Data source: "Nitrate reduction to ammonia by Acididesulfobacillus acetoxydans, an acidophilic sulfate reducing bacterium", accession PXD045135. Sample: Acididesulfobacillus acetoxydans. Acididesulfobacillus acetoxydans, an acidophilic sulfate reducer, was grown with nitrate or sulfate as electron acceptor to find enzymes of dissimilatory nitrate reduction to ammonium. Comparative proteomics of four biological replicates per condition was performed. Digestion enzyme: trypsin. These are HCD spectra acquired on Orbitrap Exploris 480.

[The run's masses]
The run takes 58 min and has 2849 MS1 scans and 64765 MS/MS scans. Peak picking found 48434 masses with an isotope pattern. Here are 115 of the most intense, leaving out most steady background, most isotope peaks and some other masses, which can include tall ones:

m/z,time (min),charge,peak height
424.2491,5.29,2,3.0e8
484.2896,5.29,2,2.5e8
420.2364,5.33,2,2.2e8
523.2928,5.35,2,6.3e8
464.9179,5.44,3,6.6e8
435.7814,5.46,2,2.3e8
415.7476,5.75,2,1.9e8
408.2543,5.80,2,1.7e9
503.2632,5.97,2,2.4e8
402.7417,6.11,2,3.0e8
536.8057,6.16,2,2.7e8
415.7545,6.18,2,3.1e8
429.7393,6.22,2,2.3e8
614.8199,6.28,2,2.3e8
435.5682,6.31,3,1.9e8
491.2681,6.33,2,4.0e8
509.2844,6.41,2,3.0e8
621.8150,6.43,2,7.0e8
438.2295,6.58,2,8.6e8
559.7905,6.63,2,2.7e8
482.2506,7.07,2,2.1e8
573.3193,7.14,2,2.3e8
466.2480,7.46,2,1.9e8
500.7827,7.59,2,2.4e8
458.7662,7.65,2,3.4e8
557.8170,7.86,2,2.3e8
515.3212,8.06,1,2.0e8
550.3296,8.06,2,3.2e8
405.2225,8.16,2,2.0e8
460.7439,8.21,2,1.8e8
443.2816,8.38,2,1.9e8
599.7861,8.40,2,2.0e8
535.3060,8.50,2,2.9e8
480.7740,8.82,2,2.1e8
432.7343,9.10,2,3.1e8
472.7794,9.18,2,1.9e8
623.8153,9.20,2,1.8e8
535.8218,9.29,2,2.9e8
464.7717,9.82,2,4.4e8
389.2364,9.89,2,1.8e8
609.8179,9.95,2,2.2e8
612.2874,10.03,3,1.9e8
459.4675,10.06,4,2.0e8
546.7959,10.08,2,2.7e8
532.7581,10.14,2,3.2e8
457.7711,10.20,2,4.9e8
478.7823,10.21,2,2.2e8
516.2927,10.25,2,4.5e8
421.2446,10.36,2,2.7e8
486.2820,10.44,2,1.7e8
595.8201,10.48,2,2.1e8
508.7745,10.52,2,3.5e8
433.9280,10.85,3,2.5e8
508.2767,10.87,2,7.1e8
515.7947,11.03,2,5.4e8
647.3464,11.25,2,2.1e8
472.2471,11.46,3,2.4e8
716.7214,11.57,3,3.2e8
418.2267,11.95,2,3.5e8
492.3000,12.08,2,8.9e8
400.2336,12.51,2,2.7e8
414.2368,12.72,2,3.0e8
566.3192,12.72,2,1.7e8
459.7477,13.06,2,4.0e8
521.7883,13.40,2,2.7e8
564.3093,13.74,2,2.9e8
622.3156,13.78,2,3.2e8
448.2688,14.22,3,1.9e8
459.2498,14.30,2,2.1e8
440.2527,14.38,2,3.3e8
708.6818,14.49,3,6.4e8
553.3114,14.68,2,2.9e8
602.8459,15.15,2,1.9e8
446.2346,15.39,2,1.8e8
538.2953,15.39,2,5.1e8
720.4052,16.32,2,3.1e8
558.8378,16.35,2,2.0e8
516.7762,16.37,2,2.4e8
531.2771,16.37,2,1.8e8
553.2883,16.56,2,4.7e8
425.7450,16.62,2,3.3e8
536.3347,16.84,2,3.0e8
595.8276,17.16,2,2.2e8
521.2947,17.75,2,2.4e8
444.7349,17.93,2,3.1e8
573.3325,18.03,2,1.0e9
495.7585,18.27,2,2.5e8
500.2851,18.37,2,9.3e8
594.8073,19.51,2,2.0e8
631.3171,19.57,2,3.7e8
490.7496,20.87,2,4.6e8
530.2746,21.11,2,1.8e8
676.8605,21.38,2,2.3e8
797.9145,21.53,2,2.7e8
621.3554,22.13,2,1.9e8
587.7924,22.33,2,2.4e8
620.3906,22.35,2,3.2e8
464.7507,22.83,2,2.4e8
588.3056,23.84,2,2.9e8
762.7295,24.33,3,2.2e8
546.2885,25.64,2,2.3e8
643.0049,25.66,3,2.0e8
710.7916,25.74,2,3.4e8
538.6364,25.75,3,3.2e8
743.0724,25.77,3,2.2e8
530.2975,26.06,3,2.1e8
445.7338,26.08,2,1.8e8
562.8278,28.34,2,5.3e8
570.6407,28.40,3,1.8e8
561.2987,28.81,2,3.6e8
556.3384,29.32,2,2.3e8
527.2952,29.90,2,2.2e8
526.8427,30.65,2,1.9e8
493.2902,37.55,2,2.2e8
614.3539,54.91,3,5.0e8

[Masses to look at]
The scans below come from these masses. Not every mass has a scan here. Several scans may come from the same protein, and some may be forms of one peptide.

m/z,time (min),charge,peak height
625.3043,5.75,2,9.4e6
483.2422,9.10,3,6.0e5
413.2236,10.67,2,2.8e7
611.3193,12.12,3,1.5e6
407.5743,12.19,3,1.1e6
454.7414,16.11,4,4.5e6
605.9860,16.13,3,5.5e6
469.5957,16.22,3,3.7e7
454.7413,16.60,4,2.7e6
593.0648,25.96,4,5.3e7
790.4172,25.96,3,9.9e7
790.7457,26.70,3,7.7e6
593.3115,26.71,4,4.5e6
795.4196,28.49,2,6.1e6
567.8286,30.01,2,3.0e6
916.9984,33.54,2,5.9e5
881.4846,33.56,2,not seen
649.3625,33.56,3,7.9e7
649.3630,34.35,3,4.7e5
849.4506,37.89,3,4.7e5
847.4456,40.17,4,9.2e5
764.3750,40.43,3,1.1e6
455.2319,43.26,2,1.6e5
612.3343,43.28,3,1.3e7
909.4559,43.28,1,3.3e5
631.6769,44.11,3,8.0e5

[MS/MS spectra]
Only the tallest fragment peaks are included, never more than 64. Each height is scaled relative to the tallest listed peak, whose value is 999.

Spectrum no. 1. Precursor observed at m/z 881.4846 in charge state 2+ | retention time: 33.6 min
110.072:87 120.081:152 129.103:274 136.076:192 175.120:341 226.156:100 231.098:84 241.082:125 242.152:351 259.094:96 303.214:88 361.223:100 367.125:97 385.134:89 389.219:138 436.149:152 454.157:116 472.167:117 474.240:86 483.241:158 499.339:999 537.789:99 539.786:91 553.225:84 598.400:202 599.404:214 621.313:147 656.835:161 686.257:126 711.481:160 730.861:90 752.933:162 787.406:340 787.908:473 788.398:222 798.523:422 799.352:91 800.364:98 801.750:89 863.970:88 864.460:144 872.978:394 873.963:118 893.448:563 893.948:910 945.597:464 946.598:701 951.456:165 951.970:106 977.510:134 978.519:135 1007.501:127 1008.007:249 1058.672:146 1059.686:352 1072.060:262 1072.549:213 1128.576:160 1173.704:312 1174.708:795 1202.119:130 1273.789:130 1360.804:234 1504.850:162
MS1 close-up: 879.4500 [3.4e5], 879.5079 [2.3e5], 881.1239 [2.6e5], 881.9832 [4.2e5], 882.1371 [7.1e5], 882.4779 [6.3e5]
Interpreted peaks: 175.120: y1; 303.214: y2; 499.339: y4; 598.400: y5; 711.481: y6; 798.523: y7; 945.597: y8; 1058.672: y9; 1173.704: y10; 259.094: b2; 241.082: b2-H2O; 385.134: b4-H2O; 472.167: b5-H2O; 686.257: b7-H2O; 799.352: b8-H2O; 231.098: a2; 120.081: F immonium
Peptide: EEGSSVDLFSLVPVKR, probability 90%

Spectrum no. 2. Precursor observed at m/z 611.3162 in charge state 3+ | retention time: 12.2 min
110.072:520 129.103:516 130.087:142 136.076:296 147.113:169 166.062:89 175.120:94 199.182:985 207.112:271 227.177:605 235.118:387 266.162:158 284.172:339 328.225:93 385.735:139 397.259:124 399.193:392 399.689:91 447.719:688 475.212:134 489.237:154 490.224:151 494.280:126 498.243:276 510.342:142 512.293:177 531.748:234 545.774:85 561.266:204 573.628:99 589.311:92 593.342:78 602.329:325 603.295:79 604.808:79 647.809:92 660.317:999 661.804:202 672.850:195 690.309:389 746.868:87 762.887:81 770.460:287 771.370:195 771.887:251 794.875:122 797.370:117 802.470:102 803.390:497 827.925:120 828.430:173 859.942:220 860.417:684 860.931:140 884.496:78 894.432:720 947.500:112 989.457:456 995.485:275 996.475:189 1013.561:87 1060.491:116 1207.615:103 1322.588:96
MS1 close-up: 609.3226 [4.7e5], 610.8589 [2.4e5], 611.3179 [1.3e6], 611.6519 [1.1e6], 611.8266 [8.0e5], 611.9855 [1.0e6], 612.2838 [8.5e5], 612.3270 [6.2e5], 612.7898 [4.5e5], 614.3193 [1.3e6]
Interpreted peaks: 147.113: y1; 284.172: y2; 397.259: y3; 510.342: y4; 770.460: y6; 385.735: y6++; 884.496: y7; 1013.561: y8; 1207.615: y10; 672.850: y11++; 803.390: y13++; 859.942: y14++; 227.177: b2; 531.748: b9++; 1322.588: b11; 661.804: b11++; 129.103: y1-H2O; 130.087: y1-NH3; 266.162: y2-H2O; 794.875: y13-NH3++; 199.182: a2; 110.072: H immonium; 136.076: Y immonium
Peptide: ILNM(ox)HGHENPYLLHK, probability 99%
Further peaks fit a co-eluting peptide: YAEGLEAGEER [z=2] - 175.120: y1; 561.266: y5; 690.309: y6; 860.417: y8; 989.457: y9; 1060.491: y10

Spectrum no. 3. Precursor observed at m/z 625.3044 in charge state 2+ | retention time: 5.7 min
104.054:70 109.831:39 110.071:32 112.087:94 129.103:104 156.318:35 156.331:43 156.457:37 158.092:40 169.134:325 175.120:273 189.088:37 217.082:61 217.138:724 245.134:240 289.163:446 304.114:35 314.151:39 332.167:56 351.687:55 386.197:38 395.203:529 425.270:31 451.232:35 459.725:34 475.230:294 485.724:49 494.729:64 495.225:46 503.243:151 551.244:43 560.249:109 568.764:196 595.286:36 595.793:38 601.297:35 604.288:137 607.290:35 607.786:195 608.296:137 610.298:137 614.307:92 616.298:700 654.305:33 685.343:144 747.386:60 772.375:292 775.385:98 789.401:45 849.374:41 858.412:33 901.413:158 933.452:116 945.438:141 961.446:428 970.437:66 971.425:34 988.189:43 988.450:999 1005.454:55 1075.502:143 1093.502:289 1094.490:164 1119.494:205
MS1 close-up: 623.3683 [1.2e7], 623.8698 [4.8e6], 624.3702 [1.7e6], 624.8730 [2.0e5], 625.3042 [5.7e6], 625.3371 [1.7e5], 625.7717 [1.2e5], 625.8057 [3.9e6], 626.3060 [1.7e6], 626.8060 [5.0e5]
Interpreted peaks: 175.120: y1; 289.163: y3; 475.230: y5; 351.687: y7++; 789.401: y8; 395.203: y8++; 459.725: y9++; 503.243: y10++; 568.764: y11++; 245.134: b2; 332.167: b3; 775.385: b7; 961.446: b9; 1075.502: b11; 158.092: y1-NH3; 614.307: y6-NH3; 685.343: y7-NH3; 772.375: y8-NH3; 386.197: y8-H2O++; 901.413: y9-NH3; 988.450: y10-NH3; 494.729: y10-NH3++; 1119.494: y11-NH3; 560.249: y11-NH3++; 314.151: b3-H2O; 217.138: a2; 747.386: a7; 933.452: a9; 616.298: precursor-H2O++; 189.088: SE-CO internal; 217.082: SE internal; 304.114: SES internal; 104.054: M immonium; 112.087: R-NH3 immonium
Peptide: LMSESARGEGGR, probability 99%

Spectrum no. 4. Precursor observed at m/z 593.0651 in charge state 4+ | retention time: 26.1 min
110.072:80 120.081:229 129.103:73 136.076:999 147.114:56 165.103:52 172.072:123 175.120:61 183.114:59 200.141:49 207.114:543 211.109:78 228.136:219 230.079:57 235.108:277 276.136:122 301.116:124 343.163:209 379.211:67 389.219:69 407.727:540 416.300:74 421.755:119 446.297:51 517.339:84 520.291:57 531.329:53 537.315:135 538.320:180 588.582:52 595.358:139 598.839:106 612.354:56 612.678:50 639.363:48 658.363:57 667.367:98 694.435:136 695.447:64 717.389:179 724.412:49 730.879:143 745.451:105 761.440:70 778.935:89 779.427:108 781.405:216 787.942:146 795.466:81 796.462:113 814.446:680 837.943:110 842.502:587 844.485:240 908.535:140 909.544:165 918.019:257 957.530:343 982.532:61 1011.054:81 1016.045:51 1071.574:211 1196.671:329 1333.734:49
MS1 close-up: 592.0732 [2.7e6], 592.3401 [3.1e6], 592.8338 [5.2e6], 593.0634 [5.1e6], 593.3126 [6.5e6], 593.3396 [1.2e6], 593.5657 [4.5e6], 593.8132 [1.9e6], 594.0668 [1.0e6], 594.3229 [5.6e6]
Interpreted peaks: 175.120: y1; 416.300: y3; 531.329: y4; 717.389: y6; 814.446: y7; 407.727: y7++; 1196.671: y11; 598.839: y11++; 1333.734: y12; 667.367: y12++; 787.942: y14++; 844.485: y15++; 918.019: y16++; 612.354: y16+++; 982.532: y17++; 1011.054: y18++; 235.108: b2; 200.141: y3-NH3++; 658.363: y12-H2O++; 778.935: y14-H2O++; 779.427: y14-NH3++; 207.114: a2; 172.072: NG internal; 301.116: NGE internal; 379.211: QIH internal; 389.219: FIQ internal; 110.072: H immonium; 120.081: F immonium; 136.076: Y immonium
Peptide: YANGEFIQIHPTAIPGEDKLR, probability 99%

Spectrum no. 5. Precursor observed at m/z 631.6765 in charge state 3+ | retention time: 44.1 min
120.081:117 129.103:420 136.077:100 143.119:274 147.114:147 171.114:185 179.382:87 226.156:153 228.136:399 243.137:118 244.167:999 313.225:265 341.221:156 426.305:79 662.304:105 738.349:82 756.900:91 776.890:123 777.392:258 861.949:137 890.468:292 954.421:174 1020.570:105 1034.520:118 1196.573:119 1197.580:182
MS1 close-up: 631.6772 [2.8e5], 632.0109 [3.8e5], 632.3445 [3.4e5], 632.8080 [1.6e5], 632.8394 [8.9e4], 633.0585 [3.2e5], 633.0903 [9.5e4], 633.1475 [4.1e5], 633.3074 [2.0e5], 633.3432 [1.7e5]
Interpreted peaks: 147.114: y1; 244.167: y2; 777.392: y7; 1034.520: y9; 1197.580: y10; 861.949: y15++; 890.468: y16++; 171.114: b2; 228.136: b3; 341.221: b4; 129.103: y1-H2O; 226.156: y2-H2O; 143.119: a2; 313.225: a4; 243.137: LE internal; 120.081: F immonium; 136.077: Y immonium
Peptide: LGGILEIYEKFVGDDPK, probability 99%

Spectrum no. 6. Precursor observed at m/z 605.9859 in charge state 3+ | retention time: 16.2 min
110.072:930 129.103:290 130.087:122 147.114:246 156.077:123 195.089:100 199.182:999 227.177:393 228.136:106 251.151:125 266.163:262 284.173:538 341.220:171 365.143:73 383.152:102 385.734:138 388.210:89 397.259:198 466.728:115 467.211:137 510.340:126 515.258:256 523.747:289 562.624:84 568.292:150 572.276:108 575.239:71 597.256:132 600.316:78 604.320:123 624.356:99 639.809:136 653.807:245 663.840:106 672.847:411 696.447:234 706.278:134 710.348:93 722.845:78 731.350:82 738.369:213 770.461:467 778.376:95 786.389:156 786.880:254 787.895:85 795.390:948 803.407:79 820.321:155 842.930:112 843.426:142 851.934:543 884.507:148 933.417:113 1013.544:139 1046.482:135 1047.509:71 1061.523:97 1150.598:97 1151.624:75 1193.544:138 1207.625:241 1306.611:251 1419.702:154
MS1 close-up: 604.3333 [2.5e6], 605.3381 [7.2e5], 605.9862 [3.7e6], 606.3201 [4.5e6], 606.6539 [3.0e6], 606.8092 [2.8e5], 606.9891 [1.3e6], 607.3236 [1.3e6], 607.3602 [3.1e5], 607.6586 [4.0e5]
Relative to scan 2, the neutral mass is about 15.99 Da lighter. The peaks in common include scan 2's y3, y4, y6, y6++, y7, y8, y10 and y11++. Moved by the same mass, divided by the ion's charge: scan 2's b9++ to 523.747, b11 to 1306.611, b11++ to 653.807, y13++ to 795.390, y14++ to 851.934.
Interpreted peaks: 147.114: y1; 284.173: y2; 397.259: y3; 510.340: y4; 770.461: y6; 385.734: y6++; 884.507: y7; 1013.544: y8; 1150.598: y9; 1207.625: y10; 604.320: y10++; 672.847: y11++; 738.369: y12++; 795.390: y13++; 851.934: y14++; 568.292: y14+++; 227.177: b2; 341.220: b3; 803.407: b7; 466.728: b8++; 1046.482: b9; 523.747: b9++; 572.276: b10++; 1306.611: b11; 653.807: b11++; 1419.702: b12; 710.348: b12++; 129.103: y1-H2O; 130.087: y1-NH3; 266.163: y2-H2O; 663.840: y11-H2O++; 786.389: y13-H2O++; 786.880: y13-NH3++; 842.930: y14-H2O++; 843.426: y14-NH3++; 199.182: a2; 600.316: precursor-NH3+++; 195.089: HG internal; 228.136: LN internal; 251.151: LH internal; 383.152: NMH internal; 624.356: PYLLH internal; 110.072: H immonium
Peptide: ILNMHGHENPYLLHK, probability 99%

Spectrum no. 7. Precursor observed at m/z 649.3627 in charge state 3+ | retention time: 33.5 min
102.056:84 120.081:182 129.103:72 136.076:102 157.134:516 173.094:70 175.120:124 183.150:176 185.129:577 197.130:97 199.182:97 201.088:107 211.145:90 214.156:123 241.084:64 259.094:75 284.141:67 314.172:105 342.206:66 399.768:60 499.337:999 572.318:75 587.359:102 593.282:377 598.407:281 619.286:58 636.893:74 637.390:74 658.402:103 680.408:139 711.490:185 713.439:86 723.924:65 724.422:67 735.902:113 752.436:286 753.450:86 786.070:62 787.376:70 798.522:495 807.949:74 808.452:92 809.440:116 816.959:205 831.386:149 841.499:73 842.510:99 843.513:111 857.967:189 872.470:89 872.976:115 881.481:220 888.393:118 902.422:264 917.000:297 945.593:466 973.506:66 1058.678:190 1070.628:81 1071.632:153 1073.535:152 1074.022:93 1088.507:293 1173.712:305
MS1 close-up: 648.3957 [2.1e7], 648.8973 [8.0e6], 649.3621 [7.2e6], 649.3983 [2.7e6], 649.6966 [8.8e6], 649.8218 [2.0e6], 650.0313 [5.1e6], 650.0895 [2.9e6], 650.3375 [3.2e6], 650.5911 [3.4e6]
Relative to scan 1, this peptide measures about 184.11 Da heavier. The peaks in common include that scan's y1, y4, y5, y6, y7, y8, y9 and y10.
Interpreted peaks: 175.120: y1; 499.337: y4; 598.407: y5; 711.490: y6; 798.522: y7; 399.768: y7++; 945.593: y8; 1058.678: y9; 1173.712: y10; 587.359: y10++; 636.893: y11++; 680.408: y12++; 723.924: y13++; 752.436: y14++; 816.959: y15++; 881.481: y16++; 917.000: y17++; 185.129: b2; 314.172: b3; 888.393: b9; 807.949: y15-H2O++; 808.452: y15-NH3++; 872.470: y16-H2O++; 872.976: y16-NH3++; 157.134: a2; 173.094: AE-CO internal; 197.130: VP internal; 201.088: AE internal; 241.084: EE-H2O internal; 259.094: EE internal; 102.056: E immonium; 120.081: F immonium; 637.390: y11++ isotope; 724.422: y13++ isotope
Peptide: IAEEGSSVDLFSLVPVKR, probability 99%

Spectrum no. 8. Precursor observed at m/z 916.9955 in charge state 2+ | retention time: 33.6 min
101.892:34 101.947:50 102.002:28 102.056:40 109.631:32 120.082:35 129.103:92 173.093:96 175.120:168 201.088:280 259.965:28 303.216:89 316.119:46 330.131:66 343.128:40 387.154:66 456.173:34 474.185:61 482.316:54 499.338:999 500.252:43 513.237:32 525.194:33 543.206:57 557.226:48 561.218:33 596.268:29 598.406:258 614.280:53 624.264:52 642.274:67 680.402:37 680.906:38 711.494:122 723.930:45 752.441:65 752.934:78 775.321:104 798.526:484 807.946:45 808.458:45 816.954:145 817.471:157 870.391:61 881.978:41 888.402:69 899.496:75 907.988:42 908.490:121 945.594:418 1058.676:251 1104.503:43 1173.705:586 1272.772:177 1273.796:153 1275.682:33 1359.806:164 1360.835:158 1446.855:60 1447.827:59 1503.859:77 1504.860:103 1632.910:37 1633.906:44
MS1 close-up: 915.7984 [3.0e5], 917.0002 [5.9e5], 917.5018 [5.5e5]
Against scan 1, the neutral mass is about 71.02 Da heavier. Shared peaks include that scan's y2, y4, y5, y6, y7, y8, y9 and y10.
Interpreted peaks: 175.120: y1; 303.216: y2; 499.338: y4; 598.406: y5; 711.494: y6; 798.526: y7; 945.594: y8; 1058.676: y9; 1173.705: y10; 1272.772: y11; 1359.806: y12; 680.402: y12++; 1446.855: y13; 723.930: y13++; 1503.859: y14; 752.441: y14++; 1632.910: y15; 816.954: y15++; 201.088: b2; 330.131: b3; 387.154: b4; 474.185: b5; 561.218: b6; 775.321: b8; 888.402: b9; 482.316: y4-NH3; 807.946: y15-H2O++; 456.173: b5-H2O; 543.206: b6-H2O; 642.274: b7-H2O; 870.391: b9-H2O; 1104.503: b11-H2O; 173.093: a2; 907.988: precursor-H2O++; 908.490: precursor-NH3++; 102.056: E immonium; 120.082: F immonium; 680.906: y12++ isotope; 1504.860: y14 isotope; 1633.906: y15 isotope
Peptide: AEEGSSVDLFSLVPVKR, probability 99%

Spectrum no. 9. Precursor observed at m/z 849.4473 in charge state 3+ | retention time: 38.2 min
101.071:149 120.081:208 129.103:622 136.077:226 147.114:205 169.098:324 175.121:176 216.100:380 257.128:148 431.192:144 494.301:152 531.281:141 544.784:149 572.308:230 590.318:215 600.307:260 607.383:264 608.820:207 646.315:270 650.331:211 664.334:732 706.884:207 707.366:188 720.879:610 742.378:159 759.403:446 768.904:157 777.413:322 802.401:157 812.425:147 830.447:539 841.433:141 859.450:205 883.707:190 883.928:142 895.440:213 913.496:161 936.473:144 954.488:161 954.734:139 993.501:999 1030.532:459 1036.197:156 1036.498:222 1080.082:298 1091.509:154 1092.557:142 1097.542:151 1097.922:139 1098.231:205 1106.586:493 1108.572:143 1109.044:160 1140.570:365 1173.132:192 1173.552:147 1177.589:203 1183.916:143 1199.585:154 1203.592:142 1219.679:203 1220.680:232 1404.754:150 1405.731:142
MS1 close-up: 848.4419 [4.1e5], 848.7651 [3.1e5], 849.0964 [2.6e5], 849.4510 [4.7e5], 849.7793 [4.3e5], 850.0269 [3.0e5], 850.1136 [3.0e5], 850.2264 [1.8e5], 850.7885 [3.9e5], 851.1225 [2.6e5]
Interpreted peaks: 175.121: y1; 531.281: y4; 646.315: y5; 759.403: y6; 830.447: y7; 993.501: y8; 1106.586: y9; 1219.679: y10; 812.425: b8; 1199.585: b12; 600.307: b12++; 664.334: b13++; 720.879: b14++; 777.413: b15++; 742.378: y6-NH3; 544.784: y9-H2O++; 859.450: y15-NH3++; 895.440: b9-H2O; 768.904: b15-NH3++; 1177.589: b22-H2O++; 257.128: QQ internal; 101.071: Q immonium; 120.081: F immonium; 136.077: Y immonium; 1220.680: y10 isotope
Peptide: HRTAFAGATTGQQLLYALDEQVR, probability 90%

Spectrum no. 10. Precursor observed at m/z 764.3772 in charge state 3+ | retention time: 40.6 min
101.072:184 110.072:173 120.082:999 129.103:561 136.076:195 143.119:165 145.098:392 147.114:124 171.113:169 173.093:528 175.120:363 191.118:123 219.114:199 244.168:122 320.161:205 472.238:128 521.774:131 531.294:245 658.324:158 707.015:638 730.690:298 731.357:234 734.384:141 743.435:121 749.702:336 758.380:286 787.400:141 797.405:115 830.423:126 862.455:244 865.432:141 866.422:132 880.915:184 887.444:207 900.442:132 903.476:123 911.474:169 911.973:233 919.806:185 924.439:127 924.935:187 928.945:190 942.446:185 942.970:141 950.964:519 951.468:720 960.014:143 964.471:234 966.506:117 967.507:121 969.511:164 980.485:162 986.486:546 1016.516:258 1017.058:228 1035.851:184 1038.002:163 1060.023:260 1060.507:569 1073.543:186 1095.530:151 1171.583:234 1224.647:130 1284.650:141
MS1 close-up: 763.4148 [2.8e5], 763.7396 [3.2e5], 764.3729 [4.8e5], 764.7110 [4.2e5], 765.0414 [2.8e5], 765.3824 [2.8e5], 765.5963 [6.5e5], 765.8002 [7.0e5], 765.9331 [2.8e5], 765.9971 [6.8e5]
Interpreted peaks: no ion series assigned
Peptide: no confident match

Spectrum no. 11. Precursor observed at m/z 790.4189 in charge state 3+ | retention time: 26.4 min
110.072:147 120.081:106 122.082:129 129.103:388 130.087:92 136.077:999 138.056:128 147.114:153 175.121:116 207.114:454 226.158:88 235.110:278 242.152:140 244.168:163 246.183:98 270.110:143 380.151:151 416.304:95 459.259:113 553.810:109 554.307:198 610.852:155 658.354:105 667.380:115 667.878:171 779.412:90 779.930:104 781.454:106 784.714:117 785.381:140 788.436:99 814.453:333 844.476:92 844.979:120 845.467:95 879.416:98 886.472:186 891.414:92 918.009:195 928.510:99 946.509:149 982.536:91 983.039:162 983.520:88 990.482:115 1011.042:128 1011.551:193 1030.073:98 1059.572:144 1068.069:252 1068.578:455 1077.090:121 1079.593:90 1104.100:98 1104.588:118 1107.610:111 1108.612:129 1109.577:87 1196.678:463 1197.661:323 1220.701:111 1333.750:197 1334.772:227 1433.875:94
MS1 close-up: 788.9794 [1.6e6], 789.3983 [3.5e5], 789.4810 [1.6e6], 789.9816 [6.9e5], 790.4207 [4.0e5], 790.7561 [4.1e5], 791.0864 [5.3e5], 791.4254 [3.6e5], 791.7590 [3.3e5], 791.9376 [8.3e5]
The same neutral mass as scan 4, in a different charge state and at about the same time. Recurring here: scan 4's y7, y11, y12, y12++, y15++, y16++, y17++ and y18++.
Interpreted peaks: 175.121: y1; 416.304: y3; 814.453: y7; 1196.678: y11; 1333.750: y12; 667.380: y12++; 844.476: y15++; 918.009: y16++; 982.536: y17++; 1011.042: y18++; 1068.069: y19++; 235.110: b2; 658.354: y12-H2O++; 779.412: y14-NH3++; 1059.572: y19-NH3++; 207.114: a2; 110.072: H immonium; 120.081: F immonium; 136.077: Y immonium; 667.878: y12++ isotope; 844.979: y15++ isotope; 983.039: y17++ isotope; 1011.551: y18++ isotope; 1068.578: y19++ isotope
Peptide: YANGEFIQIHPTAIPGEDKLR, probability 90%

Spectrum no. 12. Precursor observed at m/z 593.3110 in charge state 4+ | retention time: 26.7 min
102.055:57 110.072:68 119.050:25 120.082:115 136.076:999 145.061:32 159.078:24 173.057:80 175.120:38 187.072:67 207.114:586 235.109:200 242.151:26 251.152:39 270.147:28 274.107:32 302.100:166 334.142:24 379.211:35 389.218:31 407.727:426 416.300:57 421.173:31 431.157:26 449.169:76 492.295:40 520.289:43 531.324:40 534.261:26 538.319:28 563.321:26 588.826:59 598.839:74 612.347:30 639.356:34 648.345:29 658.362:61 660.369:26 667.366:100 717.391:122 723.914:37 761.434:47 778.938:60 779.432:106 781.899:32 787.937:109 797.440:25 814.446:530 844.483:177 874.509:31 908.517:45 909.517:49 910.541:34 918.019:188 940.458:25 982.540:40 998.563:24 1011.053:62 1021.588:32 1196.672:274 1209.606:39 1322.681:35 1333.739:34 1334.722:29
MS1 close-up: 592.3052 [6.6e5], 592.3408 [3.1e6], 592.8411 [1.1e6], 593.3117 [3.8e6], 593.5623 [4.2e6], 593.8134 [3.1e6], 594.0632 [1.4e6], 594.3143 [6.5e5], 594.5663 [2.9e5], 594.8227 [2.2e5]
Against scan 11, this peptide measures about 0.98 Da heavier. The peaks in common include scan 11's y7, y11, y12, y12++, y15++, y16++, y17++ and y18++.
Interpreted peaks: 175.120: y1; 416.300: y3; 531.324: y4; 660.369: y5; 717.391: y6; 814.446: y7; 407.727: y7++; 998.563: y9; 1196.672: y11; 598.839: y11++; 1333.739: y12; 667.366: y12++; 723.914: y13++; 787.937: y14++; 844.483: y15++; 563.321: y15+++; 918.019: y16++; 612.347: y16+++; 982.540: y17++; 1011.053: y18++; 235.109: b2; 909.517: y8-H2O; 658.362: y12-H2O++; 778.938: y14-H2O++; 779.432: y14-NH3++; 207.114: a2; 145.061: N(deam)G-CO internal; 159.078: AN(deam)-CO internal; 173.057: N(deam)G internal; 187.072: AN(deam) internal; 242.151: IQ internal; 251.152: IH internal; 270.147: PTA internal; 302.100: N(deam)GE internal; 334.142: GEF internal; 379.211: QIH internal; 389.218: FIQ internal; 449.169: N(deam)GEF internal; 492.295: IQIH internal; 102.055: E immonium; 110.072: H immonium; 120.082: F immonium; 136.076: Y immonium
Peptide: YAN(deam)GEFIQIHPTAIPGEDKLR, probability 95%

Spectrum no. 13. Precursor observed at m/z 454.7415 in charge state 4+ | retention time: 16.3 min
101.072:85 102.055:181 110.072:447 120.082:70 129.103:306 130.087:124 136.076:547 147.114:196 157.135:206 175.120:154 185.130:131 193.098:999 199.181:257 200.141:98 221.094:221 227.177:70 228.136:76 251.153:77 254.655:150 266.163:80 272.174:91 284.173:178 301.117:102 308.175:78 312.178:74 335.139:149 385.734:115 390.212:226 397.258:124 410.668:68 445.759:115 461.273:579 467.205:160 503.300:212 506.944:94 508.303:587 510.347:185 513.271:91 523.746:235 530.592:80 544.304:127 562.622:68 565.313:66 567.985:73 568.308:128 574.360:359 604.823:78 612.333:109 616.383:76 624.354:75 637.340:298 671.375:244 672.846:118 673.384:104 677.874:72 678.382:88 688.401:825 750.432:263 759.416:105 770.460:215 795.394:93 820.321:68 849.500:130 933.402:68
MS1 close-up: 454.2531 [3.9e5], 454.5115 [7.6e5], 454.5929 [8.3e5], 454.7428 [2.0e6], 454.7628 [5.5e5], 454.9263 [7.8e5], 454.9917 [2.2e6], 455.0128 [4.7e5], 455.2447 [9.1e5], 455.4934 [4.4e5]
The same neutral mass as scan 6, in a different charge state and at about the same time. Shared peaks include scan 6's y1, y2, y3, y4, y6, y6++, y11++ and y13++.
Interpreted peaks: 147.114: y1; 284.173: y2; 397.258: y3; 510.347: y4; 770.460: y6; 385.734: y6++; 672.846: y11++; 795.394: y13++; 530.592: y13+++; 227.177: b2; 523.746: b9++; 129.103: y1-H2O; 130.087: y1-NH3; 266.163: y2-H2O; 199.181: a2; 624.354: PYLLH internal; 102.055: E immonium; 110.072: H immonium; 136.076: Y immonium
Peptide: ILNMHGHENPYLLHK, probability 99%
Further peaks fit a co-eluting peptide: LGQDVVIEPVHR [z=3] - 175.120: y1; 312.178: y2; 508.303: y4; 513.271: b5; 750.432: y6; 849.500: y7

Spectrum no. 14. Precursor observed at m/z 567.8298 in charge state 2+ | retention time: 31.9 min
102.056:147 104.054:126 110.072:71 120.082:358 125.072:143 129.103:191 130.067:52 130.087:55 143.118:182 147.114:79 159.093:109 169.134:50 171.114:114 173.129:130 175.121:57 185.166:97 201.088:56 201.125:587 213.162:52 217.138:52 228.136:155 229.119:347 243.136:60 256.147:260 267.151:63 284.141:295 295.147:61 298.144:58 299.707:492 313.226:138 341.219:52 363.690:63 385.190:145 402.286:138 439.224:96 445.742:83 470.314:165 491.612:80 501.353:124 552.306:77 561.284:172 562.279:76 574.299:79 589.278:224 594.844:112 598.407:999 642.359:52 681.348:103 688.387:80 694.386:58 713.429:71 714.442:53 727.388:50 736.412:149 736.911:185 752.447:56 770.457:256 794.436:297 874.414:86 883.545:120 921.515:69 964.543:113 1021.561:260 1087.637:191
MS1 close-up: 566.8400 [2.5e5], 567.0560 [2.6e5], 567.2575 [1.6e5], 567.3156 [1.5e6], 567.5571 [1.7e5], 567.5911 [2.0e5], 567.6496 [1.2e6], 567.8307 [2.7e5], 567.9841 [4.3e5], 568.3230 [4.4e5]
Against scan 5, the neutral mass is about 758.36 Da lighter. Recurring here: that scan's b2, b3, b4 and y1. Shifted by that mass: scan 5's y10 to 439.224 (y3 here).
Interpreted peaks: 147.114: y1; 439.224: y3; 552.306: y4; 681.348: y5; 794.436: y6; 964.543: y8; 1021.561: y9; 171.114: b2; 228.136: b3; 341.219: b4; 129.103: y1-H2O; 130.087: y1-NH3; 143.118: a2; 313.226: a4; 102.056: E immonium
Peptide: LGGILEIYEK, probability 99%
Further peaks fit a co-eluting peptide: VEPWTGFLGDPVVRK [z=3] - 229.119: b2; 402.286: y3; 501.353: y4; 598.407: y5; 770.457: y7; 883.545: y8; 1087.637: y10

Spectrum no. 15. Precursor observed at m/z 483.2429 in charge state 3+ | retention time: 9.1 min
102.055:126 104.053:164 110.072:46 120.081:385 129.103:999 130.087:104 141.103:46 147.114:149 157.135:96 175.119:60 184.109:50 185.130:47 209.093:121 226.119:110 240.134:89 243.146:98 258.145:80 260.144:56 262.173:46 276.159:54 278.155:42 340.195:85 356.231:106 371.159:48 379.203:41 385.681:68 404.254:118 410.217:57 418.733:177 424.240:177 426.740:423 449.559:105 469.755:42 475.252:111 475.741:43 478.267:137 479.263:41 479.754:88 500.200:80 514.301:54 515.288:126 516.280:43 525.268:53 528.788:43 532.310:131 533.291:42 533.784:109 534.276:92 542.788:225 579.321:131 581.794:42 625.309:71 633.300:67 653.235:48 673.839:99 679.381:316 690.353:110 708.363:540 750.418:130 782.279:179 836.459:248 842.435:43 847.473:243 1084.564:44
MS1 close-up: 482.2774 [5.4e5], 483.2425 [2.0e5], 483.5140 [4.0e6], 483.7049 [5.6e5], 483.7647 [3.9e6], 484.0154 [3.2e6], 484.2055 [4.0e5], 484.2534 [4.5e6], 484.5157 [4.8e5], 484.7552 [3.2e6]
Interpreted peaks: 147.114: y1; 276.159: y2; 404.254: y3; 532.310: y4; 679.381: y5; 340.195: y5++; 750.418: y6; 847.473: y7; 424.240: y7++; 581.794: y10++; 625.309: y11++; 673.839: y12++; 449.559: y12+++; 129.103: y1-H2O; 130.087: y1-NH3; 514.301: y4-H2O; 515.288: y4-NH3; 479.754: y8-H2O++; 258.145: a3; 371.159: PSAD internal; 500.200: PSADE internal; 102.055: E immonium; 120.081: F immonium
Peptide: TPSADEPAFQKEK, probability 99%

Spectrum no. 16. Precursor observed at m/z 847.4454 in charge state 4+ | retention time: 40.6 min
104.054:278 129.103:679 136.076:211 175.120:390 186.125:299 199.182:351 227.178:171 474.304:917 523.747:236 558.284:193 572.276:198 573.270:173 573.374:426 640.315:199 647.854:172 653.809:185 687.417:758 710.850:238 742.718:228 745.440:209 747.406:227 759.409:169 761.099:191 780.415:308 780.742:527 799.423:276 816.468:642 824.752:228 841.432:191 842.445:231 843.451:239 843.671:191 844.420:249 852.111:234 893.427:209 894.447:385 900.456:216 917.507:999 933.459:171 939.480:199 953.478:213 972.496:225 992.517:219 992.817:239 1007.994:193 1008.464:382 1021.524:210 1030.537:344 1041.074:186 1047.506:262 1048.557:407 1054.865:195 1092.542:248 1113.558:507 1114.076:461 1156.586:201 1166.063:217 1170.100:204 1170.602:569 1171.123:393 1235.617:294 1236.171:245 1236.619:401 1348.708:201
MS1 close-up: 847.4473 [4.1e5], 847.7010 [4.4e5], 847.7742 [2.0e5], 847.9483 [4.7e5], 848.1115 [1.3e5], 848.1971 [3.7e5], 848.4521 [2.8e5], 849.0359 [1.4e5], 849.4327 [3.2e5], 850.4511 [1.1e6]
Compared with scan 13, this peptide measures about 1570.82 Da heavier. Recurring here: scan 13's b2 and b9++. Moved by the same mass, divided by the ion's charge: scan 13's y6++ to 1171.123 (y20++ here).
Interpreted peaks: 175.120: y1; 474.304: y4; 573.374: y5; 687.417: y6; 816.468: y7; 917.507: y8; 1048.557: y9; 1041.074: y18++; 1171.123: y20++; 972.496: y25+++; 227.178: b2; 523.747: b9++; 572.276: b10++; 653.809: b11++; 1113.558: b19++; 742.718: b19+++; 1170.100: b20++; 780.415: b20+++; 1235.617: b21++; 799.423: y7-NH3; 1030.537: y9-H2O; 1114.076: y19-NH3++; 199.182: a2; 104.054: M immonium; 136.076: Y immonium
Peptide: ILNMHGHENPYLLHKELGELMTENVTVVR, probability 90%

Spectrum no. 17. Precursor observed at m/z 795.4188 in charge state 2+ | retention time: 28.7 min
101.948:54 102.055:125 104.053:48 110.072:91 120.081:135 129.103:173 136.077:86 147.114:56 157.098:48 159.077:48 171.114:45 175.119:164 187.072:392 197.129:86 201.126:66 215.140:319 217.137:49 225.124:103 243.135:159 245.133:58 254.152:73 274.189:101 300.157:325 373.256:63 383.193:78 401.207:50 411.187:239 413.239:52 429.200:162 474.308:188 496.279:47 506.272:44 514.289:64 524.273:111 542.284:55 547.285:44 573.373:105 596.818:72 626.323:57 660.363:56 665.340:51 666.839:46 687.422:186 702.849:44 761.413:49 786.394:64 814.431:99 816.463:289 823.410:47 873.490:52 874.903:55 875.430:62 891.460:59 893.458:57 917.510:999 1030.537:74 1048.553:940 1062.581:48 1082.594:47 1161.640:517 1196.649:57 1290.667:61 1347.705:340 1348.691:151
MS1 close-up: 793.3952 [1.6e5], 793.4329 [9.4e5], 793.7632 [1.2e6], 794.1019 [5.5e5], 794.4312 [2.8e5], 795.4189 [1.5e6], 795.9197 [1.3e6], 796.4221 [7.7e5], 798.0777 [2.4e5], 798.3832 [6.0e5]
Against scan 16, the neutral mass is about 1796.93 Da lighter. Recurring here: scan 16's y1, y4, y5, y6, y7, y8 and y9.
Interpreted peaks: 175.119: y1; 274.189: y2; 373.256: y3; 474.308: y4; 573.373: y5; 687.422: y6; 816.463: y7; 917.510: y8; 1048.553: y9; 1161.640: y10; 1290.667: y11; 1347.705: y12; 243.135: b2; 300.157: b3; 429.200: b4; 542.284: b5; 1030.537: y9-H2O; 665.340: y12-H2O++; 225.124: b2-H2O; 411.187: b4-H2O; 524.273: b5-H2O; 102.055: a1; 215.140: a2; 401.207: a4; 514.289: a5; 159.077: GE-CO internal; 171.114: LG internal; 187.072: GE internal; 201.126: VT internal; 217.137: LM-CO internal; 245.133: LM internal; 413.239: LGEL internal; 104.053: M immonium
Peptide: ELGELMTENVTVVR, probability 99%

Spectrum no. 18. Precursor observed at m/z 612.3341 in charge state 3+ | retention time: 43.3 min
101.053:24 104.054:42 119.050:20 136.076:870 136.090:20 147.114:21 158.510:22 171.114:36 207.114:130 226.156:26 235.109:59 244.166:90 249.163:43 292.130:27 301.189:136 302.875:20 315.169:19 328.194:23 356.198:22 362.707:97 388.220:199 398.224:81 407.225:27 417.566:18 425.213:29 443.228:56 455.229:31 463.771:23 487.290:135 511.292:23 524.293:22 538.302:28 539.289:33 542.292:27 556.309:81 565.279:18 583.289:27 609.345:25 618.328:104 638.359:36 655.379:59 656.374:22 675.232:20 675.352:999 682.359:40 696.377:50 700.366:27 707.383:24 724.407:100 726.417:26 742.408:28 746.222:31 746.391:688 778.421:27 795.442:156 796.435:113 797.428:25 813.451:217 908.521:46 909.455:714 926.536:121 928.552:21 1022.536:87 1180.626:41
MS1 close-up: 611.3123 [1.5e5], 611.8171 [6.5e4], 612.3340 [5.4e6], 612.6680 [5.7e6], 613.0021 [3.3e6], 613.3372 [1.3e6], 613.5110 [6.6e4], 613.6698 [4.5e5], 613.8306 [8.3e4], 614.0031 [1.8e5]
Interpreted peaks: 147.114: y1; 244.166: y2; 301.189: y3; 388.220: y4; 487.290: y5; 618.328: y6; 675.352: y7; 746.391: y8; 909.455: y9; 455.229: y9++; 1022.536: y10; 797.428: y16++; 171.114: b2; 356.198: b4; 443.228: b5; 556.309: b6; 655.379: b7; 742.408: b8; 813.451: b9; 926.536: b10; 226.156: y2-H2O; 425.213: b5-H2O; 538.302: b6-H2O; 539.289: b6-NH3; 638.359: b7-NH3; 724.407: b8-H2O; 795.442: b9-H2O; 908.521: b10-H2O; 207.114: YA-CO internal; 235.109: YA internal; 292.130: YAG internal; 315.169: NSL internal; 104.054: M immonium; 136.076: Y immonium
Peptide: LGANSLVSAIYAGMVSGPK, probability 99%

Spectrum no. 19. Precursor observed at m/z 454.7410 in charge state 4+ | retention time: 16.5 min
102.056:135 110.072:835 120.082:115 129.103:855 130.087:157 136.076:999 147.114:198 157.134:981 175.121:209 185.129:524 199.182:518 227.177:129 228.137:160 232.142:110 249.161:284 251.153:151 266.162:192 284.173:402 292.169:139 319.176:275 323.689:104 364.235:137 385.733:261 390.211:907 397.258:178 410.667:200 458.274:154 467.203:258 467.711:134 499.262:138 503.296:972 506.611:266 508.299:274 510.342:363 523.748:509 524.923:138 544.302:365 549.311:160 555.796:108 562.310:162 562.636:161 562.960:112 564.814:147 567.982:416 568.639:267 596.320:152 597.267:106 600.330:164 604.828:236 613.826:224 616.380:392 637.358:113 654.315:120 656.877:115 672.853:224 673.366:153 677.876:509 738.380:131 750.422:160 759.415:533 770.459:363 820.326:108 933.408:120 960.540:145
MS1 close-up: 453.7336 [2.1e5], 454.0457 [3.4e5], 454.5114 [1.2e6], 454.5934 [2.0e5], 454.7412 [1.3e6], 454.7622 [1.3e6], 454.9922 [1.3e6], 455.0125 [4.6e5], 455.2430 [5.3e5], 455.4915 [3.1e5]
Same neutral mass as scan 6, at another charge and at about the same time. Recurring here: that scan's b9++, y1, y2, y3, y4, y6, y6++ and y11++.
Interpreted peaks: 147.114: y1; 284.173: y2; 397.258: y3; 510.342: y4; 770.459: y6; 385.733: y6++; 672.853: y11++; 227.177: b2; 523.748: b9++; 129.103: y1-H2O; 130.087: y1-NH3; 266.162: y2-H2O; 199.182: a2; 364.235: LLH internal; 102.056: E immonium; 110.072: H immonium; 136.076: Y immonium
Peptide: ILNMHGHENPYLLHK, probability 99%
Further peaks fit a co-eluting peptide: LALYKEHTDKLLASGR [z=4] - 175.121: y1; 185.129: b2; 232.142: y2; 319.176: y3; 390.211: y4; 503.296: y5; 616.380: y6

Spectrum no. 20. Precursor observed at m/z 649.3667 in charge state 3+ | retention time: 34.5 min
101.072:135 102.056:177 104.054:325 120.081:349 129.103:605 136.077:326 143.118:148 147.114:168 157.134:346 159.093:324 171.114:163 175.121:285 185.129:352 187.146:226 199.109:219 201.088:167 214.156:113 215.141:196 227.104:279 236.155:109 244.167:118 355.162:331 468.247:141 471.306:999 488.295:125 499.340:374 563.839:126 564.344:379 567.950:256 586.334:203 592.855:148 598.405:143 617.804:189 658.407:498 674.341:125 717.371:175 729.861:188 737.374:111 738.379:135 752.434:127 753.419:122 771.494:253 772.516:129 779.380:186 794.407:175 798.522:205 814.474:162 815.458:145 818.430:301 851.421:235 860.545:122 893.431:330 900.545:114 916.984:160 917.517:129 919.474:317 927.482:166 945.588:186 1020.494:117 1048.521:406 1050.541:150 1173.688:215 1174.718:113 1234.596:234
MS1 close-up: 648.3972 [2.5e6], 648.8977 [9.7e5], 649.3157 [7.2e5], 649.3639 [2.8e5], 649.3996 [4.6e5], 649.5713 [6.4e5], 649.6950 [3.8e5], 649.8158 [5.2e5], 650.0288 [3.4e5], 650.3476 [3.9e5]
Same precursor as scan 7. Recurring here: that scan's y1, y4, y5, y7, y8, y10, y14++ and y17++.
Interpreted peaks: 175.121: y1; 499.340: y4; 598.405: y5; 798.522: y7; 945.588: y8; 1173.688: y10; 752.434: y14++; 916.984: y17++; 185.129: b2; 157.134: a2; 102.056: E immonium; 120.081: F immonium
Peptide: IAEEGSSVDLFSLVPVKR, probability 90%
Further peaks fit a co-eluting peptide: YKGLGEMNPEQLWETTMDPAKR [z=4] - 471.306: y4; 586.334: y5; 717.371: y6; 779.380: b7; 919.474: y8; 1234.596: y10

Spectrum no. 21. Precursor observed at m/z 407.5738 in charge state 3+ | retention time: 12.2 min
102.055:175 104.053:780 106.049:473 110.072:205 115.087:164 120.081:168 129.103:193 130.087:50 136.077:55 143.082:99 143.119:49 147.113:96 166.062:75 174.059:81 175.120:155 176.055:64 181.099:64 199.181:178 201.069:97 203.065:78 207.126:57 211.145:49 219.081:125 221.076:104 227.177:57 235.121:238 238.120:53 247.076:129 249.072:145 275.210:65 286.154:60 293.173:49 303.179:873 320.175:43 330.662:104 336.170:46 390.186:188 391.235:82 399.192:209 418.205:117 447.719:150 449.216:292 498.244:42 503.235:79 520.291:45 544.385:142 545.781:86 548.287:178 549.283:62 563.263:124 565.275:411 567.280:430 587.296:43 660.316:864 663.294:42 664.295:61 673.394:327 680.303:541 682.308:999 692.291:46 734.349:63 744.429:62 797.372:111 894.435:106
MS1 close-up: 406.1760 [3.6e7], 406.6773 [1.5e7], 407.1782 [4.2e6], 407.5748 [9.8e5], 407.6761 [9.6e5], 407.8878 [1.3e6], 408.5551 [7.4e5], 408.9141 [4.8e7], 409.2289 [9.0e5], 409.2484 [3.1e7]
Interpreted peaks: 147.113: y1; 275.210: y2; 544.385: y5; 320.175: b2; 449.216: b3; 548.287: b4; 734.349: b6; 129.103: y1-H2O; 130.087: y1-NH3; 520.291: a4; 102.055: E immonium; 136.077: Y immonium
Peptide: RYEVEGLVKK, probability 90%
Further peaks fit a co-eluting peptide: ILTPHPGEMAR [z=3] - 175.120: y1; 227.177: b2; 563.263: y5; 660.316: y6; 797.372: y7; 894.435: y8

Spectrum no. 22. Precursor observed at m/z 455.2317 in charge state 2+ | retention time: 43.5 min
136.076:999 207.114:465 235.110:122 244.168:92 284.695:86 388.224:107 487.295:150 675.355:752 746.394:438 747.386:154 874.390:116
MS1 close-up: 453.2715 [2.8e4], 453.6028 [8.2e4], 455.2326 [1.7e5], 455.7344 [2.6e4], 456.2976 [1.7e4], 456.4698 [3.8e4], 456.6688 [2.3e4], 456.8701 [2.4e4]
Relative to scan 18, this peptide measures about 925.53 Da lighter. The two peak together, so the shorter may have broken off the longer in the ion source. Shared peaks include scan 18's y2, y4, y5, y7 and y8.
Interpreted peaks: 244.168: y2; 388.224: y4; 487.295: y5; 675.355: y7; 746.394: y8; 235.110: b2; 207.114: a2; 136.076: Y immonium
Peptide: YAGMVSGPK, probability 99%

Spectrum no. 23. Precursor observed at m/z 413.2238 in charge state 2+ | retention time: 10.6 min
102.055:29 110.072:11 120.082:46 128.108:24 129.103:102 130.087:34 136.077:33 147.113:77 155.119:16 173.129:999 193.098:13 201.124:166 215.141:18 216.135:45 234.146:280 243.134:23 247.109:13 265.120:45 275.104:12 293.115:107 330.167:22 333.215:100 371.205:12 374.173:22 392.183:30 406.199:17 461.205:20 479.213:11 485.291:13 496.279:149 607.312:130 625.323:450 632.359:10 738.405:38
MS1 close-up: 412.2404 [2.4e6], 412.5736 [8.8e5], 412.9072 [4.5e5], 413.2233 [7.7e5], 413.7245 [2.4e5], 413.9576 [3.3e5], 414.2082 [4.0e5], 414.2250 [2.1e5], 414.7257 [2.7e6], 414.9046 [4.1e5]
Interpreted peaks: 147.113: y1; 234.146: y2; 333.215: y3; 496.279: y4; 625.323: y5; 738.405: y6; 201.124: b2; 330.167: b3; 129.103: y1-H2O; 130.087: y1-NH3; 216.135: y2-H2O; 607.312: y5-H2O; 173.129: a2; 215.141: LE-CO internal; 243.134: LE internal; 265.120: EY-CO internal; 275.104: EY-H2O internal; 293.115: EY internal; 374.173: EYV-H2O internal; 392.183: EYV internal; 406.199: LEY internal; 479.213: EYVS internal; 102.055: E immonium; 136.077: Y immonium
Peptide: SLEYVSK, probability 99%

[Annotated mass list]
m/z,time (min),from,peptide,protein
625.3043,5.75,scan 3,LMSESARGEGGR,succinate dehydrogenase (A0A8S0X5Q6)
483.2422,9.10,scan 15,TPSADEPAFQKEK,succinate dehydrogenase (A0A8S0X5Q6)
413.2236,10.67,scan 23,SLEYVSK,succinate dehydrogenase (A0A8S0X5Q6)
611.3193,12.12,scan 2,ILNM(ox)HGHENPYLLHK,succinate dehydrogenase (A0A8S0X5Q6)
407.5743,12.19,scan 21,RYEVEGLVKK,succinate dehydrogenase (A0A8S0X5Q6)
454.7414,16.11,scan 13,ILNMHGHENPYLLHK,succinate dehydrogenase (A0A8S0X5Q6)
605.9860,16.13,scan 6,ILNMHGHENPYLLHK,succinate dehydrogenase (A0A8S0X5Q6)
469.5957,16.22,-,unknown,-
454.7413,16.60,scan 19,ILNMHGHENPYLLHK,succinate dehydrogenase (A0A8S0X5Q6)
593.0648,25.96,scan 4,YANGEFIQIHPTAIPGEDKLR,succinate dehydrogenase (A0A8S0X5Q6)
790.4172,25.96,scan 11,YANGEFIQIHPTAIPGEDKLR,succinate dehydrogenase (A0A8S0X5Q6)
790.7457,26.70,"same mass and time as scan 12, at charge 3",YAN(deam)GEFIQIHPTAIPGEDKLR,succinate dehydrogenase (A0A8S0X5Q6)
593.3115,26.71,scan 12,YAN(deam)GEFIQIHPTAIPGEDKLR,succinate dehydrogenase (A0A8S0X5Q6)
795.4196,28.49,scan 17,ELGELMTENVTVVR,succinate dehydrogenase (A0A8S0X5Q6)
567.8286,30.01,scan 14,LGGILEIYEK,succinate dehydrogenase (A0A8S0X5Q6)
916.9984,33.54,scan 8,AEEGSSVDLFSLVPVKR,succinate dehydrogenase (A0A8S0X5Q6)
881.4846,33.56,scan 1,EEGSSVDLFSLVPVKR,succinate dehydrogenase (A0A8S0X5Q6)
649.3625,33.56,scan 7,IAEEGSSVDLFSLVPVKR,succinate dehydrogenase (A0A8S0X5Q6)
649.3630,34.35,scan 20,IAEEGSSVDLFSLVPVKR,succinate dehydrogenase (A0A8S0X5Q6)
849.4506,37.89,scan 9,HRTAFAGATTGQQLLYALDEQVR,succinate dehydrogenase (A0A8S0X5Q6)
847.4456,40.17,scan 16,ILNMHGHENPYLLHKELGELMTENVTVVR,succinate dehydrogenase (A0A8S0X5Q6)
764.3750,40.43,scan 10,unknown,-
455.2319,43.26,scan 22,YAGMVSGPK,succinate dehydrogenase (A0A8S0X5Q6)
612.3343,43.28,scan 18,LGANSLVSAIYAGMVSGPK,succinate dehydrogenase (A0A8S0X5Q6)
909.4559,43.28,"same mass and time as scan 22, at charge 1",YAGMVSGPK,succinate dehydrogenase (A0A8S0X5Q6)
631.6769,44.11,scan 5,LGGILEIYEKFVGDDPK,succinate dehydrogenase (A0A8S0X5Q6)

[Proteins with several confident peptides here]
- Scans 1, 2, 3, 4, 5, 6, 7, 8, 9, 11, 12, 13, 14, 15, 16, 17, 18, 19, 20, 21, 22 and 23: 16 peptides of succinate dehydrogenase (DEACI_2530, A0A8S0X5Q6). These scans cover residues 20-37, 120-152, 224-256, 322-338, 384-409, 414-426 and 436-464 of its 577 residues.